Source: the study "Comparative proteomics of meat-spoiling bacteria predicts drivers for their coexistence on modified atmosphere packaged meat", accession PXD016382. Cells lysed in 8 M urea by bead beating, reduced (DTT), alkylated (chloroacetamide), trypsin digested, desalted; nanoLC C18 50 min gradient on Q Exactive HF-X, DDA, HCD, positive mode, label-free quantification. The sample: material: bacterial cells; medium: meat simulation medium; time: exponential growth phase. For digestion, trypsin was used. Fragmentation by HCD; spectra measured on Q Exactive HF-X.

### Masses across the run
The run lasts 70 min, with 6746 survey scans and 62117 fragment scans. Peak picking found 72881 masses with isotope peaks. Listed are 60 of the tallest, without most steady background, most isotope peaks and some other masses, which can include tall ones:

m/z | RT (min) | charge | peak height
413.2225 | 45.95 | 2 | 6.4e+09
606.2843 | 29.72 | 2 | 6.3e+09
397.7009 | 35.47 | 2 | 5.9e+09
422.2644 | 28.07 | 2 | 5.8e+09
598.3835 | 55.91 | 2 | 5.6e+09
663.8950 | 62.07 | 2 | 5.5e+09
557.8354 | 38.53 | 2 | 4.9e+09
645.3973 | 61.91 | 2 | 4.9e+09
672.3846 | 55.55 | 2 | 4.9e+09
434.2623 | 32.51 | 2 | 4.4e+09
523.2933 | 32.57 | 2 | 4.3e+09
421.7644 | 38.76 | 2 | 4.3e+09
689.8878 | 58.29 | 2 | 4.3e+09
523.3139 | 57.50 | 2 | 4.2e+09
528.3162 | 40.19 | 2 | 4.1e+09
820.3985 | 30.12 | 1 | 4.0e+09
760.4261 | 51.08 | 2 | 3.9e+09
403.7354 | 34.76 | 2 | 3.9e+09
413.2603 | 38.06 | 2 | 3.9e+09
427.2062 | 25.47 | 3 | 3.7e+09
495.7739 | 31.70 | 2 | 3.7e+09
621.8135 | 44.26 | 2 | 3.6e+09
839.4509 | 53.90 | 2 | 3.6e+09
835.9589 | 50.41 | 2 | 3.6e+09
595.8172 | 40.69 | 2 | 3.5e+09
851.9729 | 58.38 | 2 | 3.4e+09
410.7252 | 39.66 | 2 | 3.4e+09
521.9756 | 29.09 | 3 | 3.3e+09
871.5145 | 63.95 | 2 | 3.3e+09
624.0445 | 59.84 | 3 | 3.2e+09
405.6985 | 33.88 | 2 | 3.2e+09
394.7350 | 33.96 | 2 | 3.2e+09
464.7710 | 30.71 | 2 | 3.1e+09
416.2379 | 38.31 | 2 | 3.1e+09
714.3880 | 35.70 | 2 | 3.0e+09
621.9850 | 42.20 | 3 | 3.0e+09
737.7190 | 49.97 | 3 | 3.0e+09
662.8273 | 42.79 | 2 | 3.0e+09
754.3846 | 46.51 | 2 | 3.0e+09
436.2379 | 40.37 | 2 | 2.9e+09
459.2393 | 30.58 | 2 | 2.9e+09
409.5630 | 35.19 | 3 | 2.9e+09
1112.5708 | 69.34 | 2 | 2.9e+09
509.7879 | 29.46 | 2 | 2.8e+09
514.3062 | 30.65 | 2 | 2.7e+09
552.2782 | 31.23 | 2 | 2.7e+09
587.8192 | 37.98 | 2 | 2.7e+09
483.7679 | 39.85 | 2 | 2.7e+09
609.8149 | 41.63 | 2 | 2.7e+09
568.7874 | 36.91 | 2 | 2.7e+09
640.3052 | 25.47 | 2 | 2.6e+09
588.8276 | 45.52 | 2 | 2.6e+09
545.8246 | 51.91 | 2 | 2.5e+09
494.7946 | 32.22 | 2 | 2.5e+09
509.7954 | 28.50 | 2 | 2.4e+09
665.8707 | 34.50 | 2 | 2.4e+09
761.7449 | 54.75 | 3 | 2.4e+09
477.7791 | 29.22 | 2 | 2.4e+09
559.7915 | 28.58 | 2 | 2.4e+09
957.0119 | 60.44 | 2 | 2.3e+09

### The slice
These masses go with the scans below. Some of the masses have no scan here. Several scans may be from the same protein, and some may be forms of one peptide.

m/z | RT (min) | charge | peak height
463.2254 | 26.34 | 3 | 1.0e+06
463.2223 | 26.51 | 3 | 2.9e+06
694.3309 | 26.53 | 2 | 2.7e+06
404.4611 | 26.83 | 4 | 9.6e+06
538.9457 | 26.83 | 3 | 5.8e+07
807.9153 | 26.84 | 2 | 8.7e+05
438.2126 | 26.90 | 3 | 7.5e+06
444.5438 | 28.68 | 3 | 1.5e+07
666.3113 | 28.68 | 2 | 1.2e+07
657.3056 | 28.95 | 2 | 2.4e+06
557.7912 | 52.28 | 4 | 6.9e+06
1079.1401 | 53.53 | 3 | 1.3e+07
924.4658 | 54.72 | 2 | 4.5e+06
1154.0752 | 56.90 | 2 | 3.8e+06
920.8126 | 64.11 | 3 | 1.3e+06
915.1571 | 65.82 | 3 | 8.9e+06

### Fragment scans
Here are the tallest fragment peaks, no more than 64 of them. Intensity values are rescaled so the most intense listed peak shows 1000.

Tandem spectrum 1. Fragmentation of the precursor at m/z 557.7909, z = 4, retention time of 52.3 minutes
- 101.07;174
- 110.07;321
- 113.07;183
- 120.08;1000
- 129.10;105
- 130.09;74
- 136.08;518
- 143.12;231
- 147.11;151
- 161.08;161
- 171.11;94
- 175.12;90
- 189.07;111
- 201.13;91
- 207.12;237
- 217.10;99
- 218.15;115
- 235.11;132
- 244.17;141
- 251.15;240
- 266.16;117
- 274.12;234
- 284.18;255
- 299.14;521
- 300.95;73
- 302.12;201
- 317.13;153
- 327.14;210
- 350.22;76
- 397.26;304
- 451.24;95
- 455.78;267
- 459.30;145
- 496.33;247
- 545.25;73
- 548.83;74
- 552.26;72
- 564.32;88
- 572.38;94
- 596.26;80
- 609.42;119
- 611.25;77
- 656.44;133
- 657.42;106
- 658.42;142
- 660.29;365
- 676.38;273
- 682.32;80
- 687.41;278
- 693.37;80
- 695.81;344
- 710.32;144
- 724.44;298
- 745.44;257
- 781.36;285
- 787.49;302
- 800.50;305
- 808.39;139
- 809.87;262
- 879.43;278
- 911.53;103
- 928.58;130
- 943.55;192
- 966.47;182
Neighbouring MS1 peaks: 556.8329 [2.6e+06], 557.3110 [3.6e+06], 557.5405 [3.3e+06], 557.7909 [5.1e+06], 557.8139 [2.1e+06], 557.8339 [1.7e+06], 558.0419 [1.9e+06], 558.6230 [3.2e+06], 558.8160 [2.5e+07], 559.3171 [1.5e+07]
Suggested sequence: DWLHVQDHC(+57.02)QAIDLVLHK isolated at M+1
P(correct): 99%
Source protein: dTDP-glucose 4,6-dehydratase (rfbB, A0A4R9CNZ2)
Marked peaks: 101.07 = Q immonium, 110.07 = H immonium, 129.10 = y1-H2O, 130.09 = y1-NH3, 147.11 = y1, 266.16 = y2-H2O, 274.12 = a2, 284.18 = y2, 302.12 = b2, 350.22 = int LHV, 397.26 = y3, 496.33 = y4, 552.26 = b4, 596.26 = b9++, 609.42 = y5, 660.29 = b10++, 695.81 = b11++, 724.44 = y6, 809.87 = b13++

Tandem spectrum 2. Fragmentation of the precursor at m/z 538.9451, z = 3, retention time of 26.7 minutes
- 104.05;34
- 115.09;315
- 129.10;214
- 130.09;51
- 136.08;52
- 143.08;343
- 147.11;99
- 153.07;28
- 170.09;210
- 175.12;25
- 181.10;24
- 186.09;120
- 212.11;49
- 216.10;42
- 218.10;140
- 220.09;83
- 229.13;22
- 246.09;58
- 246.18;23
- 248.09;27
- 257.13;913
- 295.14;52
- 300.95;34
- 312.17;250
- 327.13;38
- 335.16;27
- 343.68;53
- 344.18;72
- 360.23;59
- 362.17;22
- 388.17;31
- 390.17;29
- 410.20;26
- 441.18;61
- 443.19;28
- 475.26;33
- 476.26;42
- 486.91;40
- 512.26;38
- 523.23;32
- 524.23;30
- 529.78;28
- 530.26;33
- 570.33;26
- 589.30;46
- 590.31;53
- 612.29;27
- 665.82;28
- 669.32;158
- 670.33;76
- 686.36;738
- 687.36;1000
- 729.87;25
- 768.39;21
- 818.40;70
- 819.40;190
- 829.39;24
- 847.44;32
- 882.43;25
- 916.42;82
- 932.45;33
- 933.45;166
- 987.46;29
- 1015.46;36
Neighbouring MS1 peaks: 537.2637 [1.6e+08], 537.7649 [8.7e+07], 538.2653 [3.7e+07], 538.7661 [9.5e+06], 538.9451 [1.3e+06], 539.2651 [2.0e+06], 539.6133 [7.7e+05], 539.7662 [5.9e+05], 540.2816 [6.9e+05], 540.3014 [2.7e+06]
Suggested sequence: GVKGEVYNVGGHNER
P(correct): 90%
Source protein: dTDP-glucose 4,6-dehydratase (rfbB, A0A4R9CNZ2)
Marked peaks: 129.10 = a2, 136.08 = Y immonium, 175.12 = y1, 335.16 = y6++, 486.91 = y13+++, 570.33 = b6, 590.31 = b12-H2O++, 612.29 = y5, 665.82 = y12++, 669.32 = y6, 729.87 = y13++, 768.39 = y7, 847.44 = b8, 882.43 = y8

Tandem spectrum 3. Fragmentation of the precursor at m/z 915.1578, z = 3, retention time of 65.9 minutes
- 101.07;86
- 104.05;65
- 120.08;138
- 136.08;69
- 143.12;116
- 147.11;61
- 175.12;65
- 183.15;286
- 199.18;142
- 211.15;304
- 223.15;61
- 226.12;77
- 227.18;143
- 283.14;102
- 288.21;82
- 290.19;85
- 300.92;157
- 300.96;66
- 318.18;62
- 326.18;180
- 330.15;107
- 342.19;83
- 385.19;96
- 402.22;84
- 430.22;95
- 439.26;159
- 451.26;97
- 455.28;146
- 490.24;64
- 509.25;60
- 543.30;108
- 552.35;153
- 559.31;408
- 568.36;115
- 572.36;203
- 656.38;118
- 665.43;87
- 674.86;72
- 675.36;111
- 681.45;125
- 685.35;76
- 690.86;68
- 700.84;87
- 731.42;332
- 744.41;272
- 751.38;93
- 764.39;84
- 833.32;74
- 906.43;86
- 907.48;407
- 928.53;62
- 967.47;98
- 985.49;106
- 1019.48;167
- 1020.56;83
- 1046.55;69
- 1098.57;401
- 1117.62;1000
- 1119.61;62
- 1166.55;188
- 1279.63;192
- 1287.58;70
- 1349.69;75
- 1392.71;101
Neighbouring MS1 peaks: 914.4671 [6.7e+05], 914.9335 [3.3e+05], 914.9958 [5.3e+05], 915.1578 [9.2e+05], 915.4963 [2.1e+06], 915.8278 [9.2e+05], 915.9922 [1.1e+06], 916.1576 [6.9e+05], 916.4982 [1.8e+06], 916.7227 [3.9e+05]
Suggested sequence: LIPLMITNGMDGEQLPIYGDGLNIR
P(correct): 90%
Source protein: dTDP-glucose 4,6-dehydratase (rfbB, A0A4R9CNZ2)
Marked peaks: 101.07 = Q immonium, 104.05 = M immonium, 136.08 = Y immonium, 175.12 = y1, 199.18 = a2, 227.18 = b2, 288.21 = y2, 342.19 = int PLM, 455.28 = int IPLM, 559.31 = y10++, 568.36 = b5, 572.36 = y5, 681.45 = b6, 744.41 = y7, 907.48 = y8, 1020.56 = y9, 1117.62 = y10
Likely co-fragmented peptide: DPIIILFGEEATEDIR, 2+, precursor 915.99. Ions: 326.18 = b3, 439.26 = b4, 552.35 = b5, 665.43 = b6, 1019.48 = y9, 1166.55 = y10, 1279.63 = y11

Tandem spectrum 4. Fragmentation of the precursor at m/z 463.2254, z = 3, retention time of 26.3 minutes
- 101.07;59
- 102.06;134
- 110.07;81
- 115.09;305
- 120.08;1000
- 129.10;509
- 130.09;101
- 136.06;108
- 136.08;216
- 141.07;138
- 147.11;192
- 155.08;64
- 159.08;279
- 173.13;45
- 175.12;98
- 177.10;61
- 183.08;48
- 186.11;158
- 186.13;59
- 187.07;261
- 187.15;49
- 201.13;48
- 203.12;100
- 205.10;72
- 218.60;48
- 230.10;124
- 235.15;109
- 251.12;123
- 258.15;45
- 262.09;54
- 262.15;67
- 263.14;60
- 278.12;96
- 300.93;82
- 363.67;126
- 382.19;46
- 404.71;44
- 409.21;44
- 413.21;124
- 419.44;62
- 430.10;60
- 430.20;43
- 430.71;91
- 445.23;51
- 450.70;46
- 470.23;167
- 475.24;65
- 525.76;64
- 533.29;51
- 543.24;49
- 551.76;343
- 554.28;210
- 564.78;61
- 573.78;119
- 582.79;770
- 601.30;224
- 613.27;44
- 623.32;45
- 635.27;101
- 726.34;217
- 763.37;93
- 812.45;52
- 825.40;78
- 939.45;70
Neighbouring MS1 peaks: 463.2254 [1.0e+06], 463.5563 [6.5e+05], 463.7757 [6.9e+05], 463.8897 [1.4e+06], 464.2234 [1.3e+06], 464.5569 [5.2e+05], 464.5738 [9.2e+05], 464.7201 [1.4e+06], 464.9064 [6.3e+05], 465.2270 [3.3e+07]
Suggested sequence: GEVYNVGGH(+57.02)NER
P(correct): 45%
Also possible: GEVYNVGGHNE(+57.02)R (confidence 20%)
The site of the modification is ambiguous.
Source protein: dTDP-glucose 4,6-dehydratase (rfbB, A0A4R9CNZ2), if the peptide is right
Marked peaks for the first candidate: 102.06 = E immonium, 110.07 = H immonium, 136.08 = Y immonium, 159.08 = a2, 175.12 = y1, 187.07 = b2, 258.15 = a3, 363.67 = y6++, 413.21 = y7++, 470.23 = y8++, 543.24 = y9-NH3++, 551.76 = y9++, 601.30 = y10++, 726.34 = y6, 825.40 = y7, 939.45 = y8

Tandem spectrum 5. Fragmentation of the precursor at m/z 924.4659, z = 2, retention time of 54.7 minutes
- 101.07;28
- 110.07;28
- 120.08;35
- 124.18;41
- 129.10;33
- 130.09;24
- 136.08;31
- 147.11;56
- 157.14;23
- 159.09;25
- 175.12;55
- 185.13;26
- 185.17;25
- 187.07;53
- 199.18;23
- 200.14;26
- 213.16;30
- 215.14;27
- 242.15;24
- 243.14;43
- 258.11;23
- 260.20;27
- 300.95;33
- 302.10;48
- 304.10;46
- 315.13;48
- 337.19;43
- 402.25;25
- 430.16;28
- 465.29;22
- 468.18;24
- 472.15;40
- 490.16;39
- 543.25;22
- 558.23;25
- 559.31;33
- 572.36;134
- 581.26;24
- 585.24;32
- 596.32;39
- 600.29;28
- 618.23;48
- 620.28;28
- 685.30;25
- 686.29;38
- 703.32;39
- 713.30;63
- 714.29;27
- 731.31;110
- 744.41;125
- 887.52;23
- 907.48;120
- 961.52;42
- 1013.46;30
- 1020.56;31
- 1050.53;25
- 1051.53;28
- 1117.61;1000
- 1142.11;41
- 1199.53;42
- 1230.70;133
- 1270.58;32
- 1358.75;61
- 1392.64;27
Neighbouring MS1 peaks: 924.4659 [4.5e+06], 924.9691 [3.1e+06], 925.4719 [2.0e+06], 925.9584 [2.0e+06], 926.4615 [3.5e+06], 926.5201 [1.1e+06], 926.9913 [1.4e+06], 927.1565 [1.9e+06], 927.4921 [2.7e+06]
Against scan 3, this peptide measures about 895.53 Da lighter. Recurring here: scan 3's y1, y5, y7, y8, y9, y10 and y10++.
Suggested sequence: GMDGEQLPIYGDGLNIR
P(correct): 99%
Source protein: dTDP-glucose 4,6-dehydratase (rfbB, A0A4R9CNZ2)
Marked peaks: 101.07 = Q immonium, 136.08 = Y immonium, 175.12 = y1, 187.07 = int GE, 242.15 = int QL, 258.11 = int EQ, 302.10 = int DGE, 304.10 = b3, 315.13 = int GEQ, 402.25 = y3, 430.16 = int DGEQ, 472.15 = b5-H2O, 490.16 = b5, 559.31 = y10++, 572.36 = y5, 618.23 = b6, 703.32 = a7, 713.30 = b7-H2O, 714.29 = b7-NH3, 731.31 = b7, 744.41 = y7, 907.48 = y8, 1020.56 = y9, 1117.61 = y10, 1230.70 = y11, 1358.75 = y12

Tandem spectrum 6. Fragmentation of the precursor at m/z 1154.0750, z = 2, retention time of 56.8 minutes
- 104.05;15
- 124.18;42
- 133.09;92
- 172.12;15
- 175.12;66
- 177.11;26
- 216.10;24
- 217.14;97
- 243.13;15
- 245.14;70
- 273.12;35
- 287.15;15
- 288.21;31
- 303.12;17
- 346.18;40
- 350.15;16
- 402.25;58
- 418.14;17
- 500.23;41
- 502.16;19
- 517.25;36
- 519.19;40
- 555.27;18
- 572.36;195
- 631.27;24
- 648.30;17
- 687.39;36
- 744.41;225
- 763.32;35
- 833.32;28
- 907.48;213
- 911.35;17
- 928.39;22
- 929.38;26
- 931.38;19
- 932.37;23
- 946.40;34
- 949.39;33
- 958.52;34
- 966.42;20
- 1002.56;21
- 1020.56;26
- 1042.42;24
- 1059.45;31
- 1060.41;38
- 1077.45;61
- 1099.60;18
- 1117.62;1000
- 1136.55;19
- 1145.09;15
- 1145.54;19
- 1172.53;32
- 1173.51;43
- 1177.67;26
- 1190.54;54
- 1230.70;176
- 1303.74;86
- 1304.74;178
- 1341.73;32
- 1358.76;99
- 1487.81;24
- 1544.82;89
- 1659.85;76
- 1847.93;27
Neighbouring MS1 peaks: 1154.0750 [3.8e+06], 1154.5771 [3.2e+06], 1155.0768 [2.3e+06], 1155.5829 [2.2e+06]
Relative to scan 3, this peptide measures about 436.32 Da lighter. The peaks in common include that scan's y1, y2, y5, y7, y8, y9 and y10. Moved by the same mass: that scan's b6 to 245.14 (b2 here).
Suggested sequence: MITNGMDGEQLPIYGDGLNIR
P(correct): 99%
Source protein: dTDP-glucose 4,6-dehydratase (rfbB, A0A4R9CNZ2)
Marked peaks: 104.05 = M immonium, 175.12 = y1, 216.10 = int TN, 217.14 = a2, 245.14 = b2, 273.12 = int TNG, 288.21 = y2, 303.12 = int NGM, 346.18 = b3, 402.25 = y3, 418.14 = int NGMD, 500.23 = b5-NH3, 517.25 = b5, 572.36 = y5, 631.27 = b6-NH3, 648.30 = b6, 687.39 = y6, 744.41 = y7, 763.32 = b7, 907.48 = y8, 931.38 = b9-H2O, 932.37 = b9-NH3, 949.39 = b9, 1002.56 = y9-H2O, 1020.56 = y9, 1059.45 = b10-H2O, 1077.45 = b10, 1099.60 = y10-H2O, 1117.62 = y10, 1172.53 = b11-H2O, 1173.51 = b11-NH3, 1190.54 = b11, 1230.70 = y11, 1341.73 = y12-NH3, 1358.76 = y12, 1487.81 = y13, 1544.82 = y14, 1659.85 = y15, 1847.93 = y17

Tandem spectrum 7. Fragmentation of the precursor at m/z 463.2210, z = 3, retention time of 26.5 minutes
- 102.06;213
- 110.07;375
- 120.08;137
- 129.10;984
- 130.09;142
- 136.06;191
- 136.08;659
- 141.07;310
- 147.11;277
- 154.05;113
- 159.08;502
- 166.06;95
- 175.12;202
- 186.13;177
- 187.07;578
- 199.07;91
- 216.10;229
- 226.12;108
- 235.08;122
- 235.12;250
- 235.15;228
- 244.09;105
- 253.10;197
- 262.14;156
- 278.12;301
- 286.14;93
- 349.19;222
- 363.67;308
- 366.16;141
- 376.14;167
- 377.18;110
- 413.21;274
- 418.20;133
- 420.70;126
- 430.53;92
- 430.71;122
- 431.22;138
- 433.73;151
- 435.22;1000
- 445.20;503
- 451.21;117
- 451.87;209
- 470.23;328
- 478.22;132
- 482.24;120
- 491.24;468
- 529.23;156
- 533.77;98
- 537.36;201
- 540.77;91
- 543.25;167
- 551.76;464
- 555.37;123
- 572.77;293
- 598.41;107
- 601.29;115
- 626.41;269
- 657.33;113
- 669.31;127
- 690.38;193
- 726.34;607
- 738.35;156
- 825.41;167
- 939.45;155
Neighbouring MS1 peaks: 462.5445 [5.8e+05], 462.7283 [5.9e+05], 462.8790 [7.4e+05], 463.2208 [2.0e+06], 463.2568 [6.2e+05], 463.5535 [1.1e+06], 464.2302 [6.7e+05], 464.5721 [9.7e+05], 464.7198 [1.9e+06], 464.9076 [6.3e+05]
Suggested sequence: GEVYNVGGH(+57.02)NER
P(correct): 65%
Also possible: GEVYNVGGHNE(+57.02)R (confidence 5%)
The site of the modification is ambiguous.
Source protein: dTDP-glucose 4,6-dehydratase (rfbB, A0A4R9CNZ2), if the peptide is right
Marked peaks for the first candidate: 102.06 = E immonium, 110.07 = H immonium, 136.08 = Y immonium, 159.08 = a2, 175.12 = y1, 187.07 = b2, 286.14 = b3, 363.67 = y6++, 366.16 = int GH(+57.02)N, 377.18 = int VYN, 413.21 = y7++, 470.23 = y8++, 543.25 = y9-NH3++, 551.76 = y9++, 669.31 = y5, 726.34 = y6, 825.41 = y7, 939.45 = y8

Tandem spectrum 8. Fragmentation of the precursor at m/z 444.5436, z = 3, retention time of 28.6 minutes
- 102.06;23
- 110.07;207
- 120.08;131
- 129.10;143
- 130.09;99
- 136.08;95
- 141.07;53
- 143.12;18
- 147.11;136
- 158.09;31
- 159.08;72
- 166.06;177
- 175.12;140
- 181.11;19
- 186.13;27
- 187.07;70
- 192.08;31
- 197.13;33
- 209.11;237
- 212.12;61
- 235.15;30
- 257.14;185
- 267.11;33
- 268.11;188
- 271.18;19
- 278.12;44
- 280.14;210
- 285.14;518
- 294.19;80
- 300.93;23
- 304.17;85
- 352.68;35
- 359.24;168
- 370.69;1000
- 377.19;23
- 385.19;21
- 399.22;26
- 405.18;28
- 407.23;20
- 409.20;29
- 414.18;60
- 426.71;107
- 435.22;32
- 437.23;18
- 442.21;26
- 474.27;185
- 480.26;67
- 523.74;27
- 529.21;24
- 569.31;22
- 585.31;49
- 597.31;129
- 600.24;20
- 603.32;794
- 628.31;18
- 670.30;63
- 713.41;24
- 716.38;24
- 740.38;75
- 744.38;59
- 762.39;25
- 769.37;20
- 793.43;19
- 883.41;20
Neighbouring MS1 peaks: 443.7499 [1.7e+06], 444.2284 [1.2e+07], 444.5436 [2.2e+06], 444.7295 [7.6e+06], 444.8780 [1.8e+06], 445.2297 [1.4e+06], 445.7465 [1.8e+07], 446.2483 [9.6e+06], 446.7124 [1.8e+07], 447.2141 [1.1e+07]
Suggested sequence: GEVYNVGGHN(+0.98)ER
P(correct): 85%
Source protein: dTDP-glucose 4,6-dehydratase (rfbB, A0A4R9CNZ2)
Marked peaks: 102.06 = E immonium, 110.07 = H immonium, 136.08 = Y immonium, 158.09 = y1-NH3, 159.08 = a2, 175.12 = y1, 187.07 = b2, 304.17 = y2, 385.19 = y7++, 442.21 = y8++, 523.74 = y9++, 670.30 = y6, 769.37 = y7, 883.41 = y8

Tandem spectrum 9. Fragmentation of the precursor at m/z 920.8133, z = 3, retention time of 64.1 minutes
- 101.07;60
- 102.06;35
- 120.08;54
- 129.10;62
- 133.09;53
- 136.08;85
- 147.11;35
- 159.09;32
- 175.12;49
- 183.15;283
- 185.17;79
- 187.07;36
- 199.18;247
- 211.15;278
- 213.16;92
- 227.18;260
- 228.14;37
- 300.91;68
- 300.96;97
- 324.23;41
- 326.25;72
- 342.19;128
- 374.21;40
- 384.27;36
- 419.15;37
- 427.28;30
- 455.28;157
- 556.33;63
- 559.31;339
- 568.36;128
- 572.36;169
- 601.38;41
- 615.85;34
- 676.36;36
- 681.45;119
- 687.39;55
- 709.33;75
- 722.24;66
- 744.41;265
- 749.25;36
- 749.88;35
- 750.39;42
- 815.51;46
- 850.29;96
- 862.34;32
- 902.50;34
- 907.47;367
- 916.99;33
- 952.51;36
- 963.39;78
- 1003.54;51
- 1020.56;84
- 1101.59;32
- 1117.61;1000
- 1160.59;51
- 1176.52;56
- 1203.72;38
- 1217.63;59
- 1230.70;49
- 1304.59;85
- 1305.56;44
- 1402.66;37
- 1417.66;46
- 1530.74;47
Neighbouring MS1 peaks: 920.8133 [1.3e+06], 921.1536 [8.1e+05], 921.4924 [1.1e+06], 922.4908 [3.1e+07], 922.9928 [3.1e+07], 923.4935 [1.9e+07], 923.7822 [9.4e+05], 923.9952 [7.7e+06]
Against scan 3, the neutral mass is about 16.97 Da heavier. Shared peaks include scan 3's b6, y1, y5, y7, y8, y9, y10 and y10++.
Suggested sequence: LIPLMITN(+0.98)GM(+15.99)DGEQLPIYGDGLNIR
P(correct): 95%
Source protein: dTDP-glucose 4,6-dehydratase (rfbB, A0A4R9CNZ2)
Marked peaks: 101.07 = Q immonium, 102.06 = E immonium, 136.08 = Y immonium, 175.12 = y1, 183.15 = int IP-CO, 187.07 = int GE, 199.18 = a2, 211.15 = int IP, 227.18 = b2, 228.14 = int LN, 324.23 = b3, 342.19 = int PLM, 374.21 = int PIY, 455.28 = int IPLM, 556.33 = int PLMIT, 559.31 = y10++, 568.36 = b5, 572.36 = y5, 615.85 = y11++, 681.45 = b6, 687.39 = y6, 744.41 = y7, 907.47 = y8, 1003.54 = y9-NH3, 1020.56 = y9, 1101.59 = b10, 1117.61 = y10, 1230.70 = y11, 1530.74 = b14

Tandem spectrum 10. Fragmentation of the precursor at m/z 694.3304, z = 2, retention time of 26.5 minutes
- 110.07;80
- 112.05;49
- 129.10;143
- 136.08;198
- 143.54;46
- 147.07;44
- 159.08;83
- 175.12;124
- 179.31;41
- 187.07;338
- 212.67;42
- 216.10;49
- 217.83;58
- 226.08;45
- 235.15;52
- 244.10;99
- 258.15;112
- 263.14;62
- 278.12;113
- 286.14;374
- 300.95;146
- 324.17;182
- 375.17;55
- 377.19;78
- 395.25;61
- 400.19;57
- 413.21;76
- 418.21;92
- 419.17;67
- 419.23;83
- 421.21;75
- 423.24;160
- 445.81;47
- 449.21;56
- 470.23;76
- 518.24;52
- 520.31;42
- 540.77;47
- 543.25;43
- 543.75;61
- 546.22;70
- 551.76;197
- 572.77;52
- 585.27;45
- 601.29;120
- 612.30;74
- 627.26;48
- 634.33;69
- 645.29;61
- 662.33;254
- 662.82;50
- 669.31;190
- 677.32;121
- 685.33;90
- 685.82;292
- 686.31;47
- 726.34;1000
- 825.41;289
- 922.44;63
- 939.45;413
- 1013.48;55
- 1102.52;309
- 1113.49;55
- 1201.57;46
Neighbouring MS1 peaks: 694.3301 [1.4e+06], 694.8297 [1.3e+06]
Compared with scan 8, this peptide measures about 56.04 Da heavier. Shared peaks include scan 8's b2 and y1. Shifted by that mass, divided by the ion's charge: that scan's y6 to 726.34, y7 to 825.41, y7++ to 413.21, y8 to 939.45, y8++ to 470.23.
Suggested sequence: GEVYNVGGH(+57.02)NER
P(correct): 75%
Source protein: dTDP-glucose 4,6-dehydratase (rfbB, A0A4R9CNZ2), if the peptide is right
Marked peaks: 110.07 = H immonium, 136.08 = Y immonium, 159.08 = a2, 175.12 = y1, 187.07 = b2, 216.10 = int NE-CO, 226.08 = int NE-H2O, 235.15 = int VY-CO, 244.10 = int NE, 258.15 = a3, 263.14 = int VY, 278.12 = int YN, 286.14 = b3, 377.19 = int VYN, 413.21 = y7++, 418.21 = y3, 421.21 = a4, 449.21 = b4, 470.23 = y8++, 543.25 = y9-NH3++, 546.22 = b5-NH3, 551.76 = y9++, 601.29 = y10++, 612.30 = y4, 634.33 = a6, 645.29 = b6-NH3, 662.33 = b6, 669.31 = y5, 685.33 = precursor-H2O++, 685.82 = precursor-NH3++, 726.34 = y6, 825.41 = y7, 922.44 = y8-NH3, 939.45 = y8, 1102.52 = y9, 1201.57 = y10

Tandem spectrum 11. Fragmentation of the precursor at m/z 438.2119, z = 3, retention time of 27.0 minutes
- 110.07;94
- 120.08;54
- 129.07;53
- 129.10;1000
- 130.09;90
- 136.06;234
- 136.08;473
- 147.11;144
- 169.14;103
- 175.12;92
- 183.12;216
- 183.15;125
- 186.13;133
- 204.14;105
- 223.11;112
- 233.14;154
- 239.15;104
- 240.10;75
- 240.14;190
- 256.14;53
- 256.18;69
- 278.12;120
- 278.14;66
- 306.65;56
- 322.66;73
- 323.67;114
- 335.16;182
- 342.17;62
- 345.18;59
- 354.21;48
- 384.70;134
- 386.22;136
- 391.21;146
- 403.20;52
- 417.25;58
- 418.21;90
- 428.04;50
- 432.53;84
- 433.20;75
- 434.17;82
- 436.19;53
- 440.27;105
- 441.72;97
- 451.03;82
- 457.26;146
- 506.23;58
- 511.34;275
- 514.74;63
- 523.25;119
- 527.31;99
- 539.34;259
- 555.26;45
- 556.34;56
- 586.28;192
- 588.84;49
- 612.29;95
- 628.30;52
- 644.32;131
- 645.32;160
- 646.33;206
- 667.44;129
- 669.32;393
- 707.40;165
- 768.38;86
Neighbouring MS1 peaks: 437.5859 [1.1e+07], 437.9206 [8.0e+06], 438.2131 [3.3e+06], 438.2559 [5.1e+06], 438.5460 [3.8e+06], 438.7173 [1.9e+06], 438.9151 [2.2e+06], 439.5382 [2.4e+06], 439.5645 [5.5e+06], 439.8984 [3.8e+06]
Relative to scan 2, this peptide measures about 302.20 Da lighter. The peaks in common include that scan's y1, y5, y6, y6++ and y7.
Suggested sequence: GE(-18.01)VYNVGGHNER
P(correct): 85%
Source protein: dTDP-glucose 4,6-dehydratase (rfbB, A0A4R9CNZ2)
Marked peaks: 110.07 = H immonium, 136.08 = Y immonium, 175.12 = y1, 240.14 = a3, 278.14 = y4++, 306.65 = y5++, 335.16 = y6++, 384.70 = y7++, 432.53 = precursor-NH3+++, 433.20 = y8-NH3++, 441.72 = y8++, 514.74 = y9-NH3++, 523.25 = y9++, 612.29 = y5, 628.30 = y11++, 644.32 = b6, 669.32 = y6, 768.38 = y7

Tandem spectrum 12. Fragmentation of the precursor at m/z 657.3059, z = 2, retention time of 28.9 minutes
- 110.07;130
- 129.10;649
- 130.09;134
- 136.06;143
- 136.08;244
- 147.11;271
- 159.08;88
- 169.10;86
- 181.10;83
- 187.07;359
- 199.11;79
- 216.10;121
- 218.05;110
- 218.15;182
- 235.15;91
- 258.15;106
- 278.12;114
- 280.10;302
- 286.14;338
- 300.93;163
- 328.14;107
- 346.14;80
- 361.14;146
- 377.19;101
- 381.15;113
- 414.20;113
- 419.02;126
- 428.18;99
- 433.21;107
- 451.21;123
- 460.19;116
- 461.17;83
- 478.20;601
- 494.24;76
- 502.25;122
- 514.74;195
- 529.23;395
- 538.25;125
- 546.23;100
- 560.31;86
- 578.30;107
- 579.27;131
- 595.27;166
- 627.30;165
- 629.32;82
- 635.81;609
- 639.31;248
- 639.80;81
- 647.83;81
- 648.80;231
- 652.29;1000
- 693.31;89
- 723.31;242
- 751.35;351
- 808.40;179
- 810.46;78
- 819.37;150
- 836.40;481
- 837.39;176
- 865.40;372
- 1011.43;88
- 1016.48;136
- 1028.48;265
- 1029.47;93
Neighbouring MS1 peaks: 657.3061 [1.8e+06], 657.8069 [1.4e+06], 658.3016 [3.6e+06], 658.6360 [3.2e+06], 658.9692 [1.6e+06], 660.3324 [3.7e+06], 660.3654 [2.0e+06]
Compared with scan 8, the neutral mass is about 18.01 Da lighter. Shared peaks include scan 8's b2. Shifted by that mass, divided by the ion's charge: scan 8's y6 to 652.29, y7 to 751.35, y8 to 865.40, y8++ to 433.21, y9++ to 514.74.
Suggested sequence: GEVYNVGGHN(-17.03)ER
P(correct): 70%
Source protein: dTDP-glucose 4,6-dehydratase (rfbB, A0A4R9CNZ2), if the peptide is right
Marked peaks: 110.07 = H immonium, 136.08 = Y immonium, 159.08 = a2, 187.07 = b2, 258.15 = a3, 286.14 = b3, 377.19 = int VYN, 433.21 = y8++, 514.74 = y9++, 538.25 = y4, 546.23 = b5-NH3, 595.27 = y5, 648.80 = precursor-NH3++, 652.29 = y6, 751.35 = y7, 865.40 = y8, 1011.43 = y9-NH3, 1028.48 = y9

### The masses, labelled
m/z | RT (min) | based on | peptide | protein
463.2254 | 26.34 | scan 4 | GEVYNVGGH(+57.02)NER (only a guess) | rfbB, if the peptide is right
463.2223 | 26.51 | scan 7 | GEVYNVGGH(+57.02)NER (uncertain) | rfbB, if the peptide is right
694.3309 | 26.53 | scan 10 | GEVYNVGGH(+57.02)NER (uncertain) | rfbB, if the peptide is right
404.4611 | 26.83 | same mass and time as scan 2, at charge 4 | GVKGEVYNVGGHNER | rfbB
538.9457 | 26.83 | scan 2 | GVKGEVYNVGGHNER | rfbB
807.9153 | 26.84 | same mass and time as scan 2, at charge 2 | GVKGEVYNVGGHNER | rfbB
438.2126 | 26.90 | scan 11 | GE(-18.01)VYNVGGHNER | rfbB
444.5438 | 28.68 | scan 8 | GEVYNVGGHN(+0.98)ER | rfbB
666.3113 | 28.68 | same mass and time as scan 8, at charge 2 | GEVYNVGGHN(+0.98)ER | rfbB
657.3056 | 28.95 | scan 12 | GEVYNVGGHN(-17.03)ER (uncertain) | rfbB, if the peptide is right
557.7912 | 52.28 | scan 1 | DWLHVQDHC(+57.02)QAIDLVLHK isolated at M+1 | rfbB
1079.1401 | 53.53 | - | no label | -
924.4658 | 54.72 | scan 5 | GMDGEQLPIYGDGLNIR | rfbB
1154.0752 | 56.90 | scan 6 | MITNGMDGEQLPIYGDGLNIR | rfbB
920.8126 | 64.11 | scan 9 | LIPLMITN(+0.98)GM(+15.99)DGEQLPIYGDGLNIR | rfbB
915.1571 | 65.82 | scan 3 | LIPLMITNGMDGEQLPIYGDGLNIR | rfbB

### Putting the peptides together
- Scans 1, 2, 3, 5, 6, 8, 9 and 11: 6 peptides of dTDP-glucose 4,6-dehydratase (rfbB, A0A4R9CNZ2). These scans cover residues 190-247 of its 328 residues. Scans 4, 7, 10 and 12 may belong here too.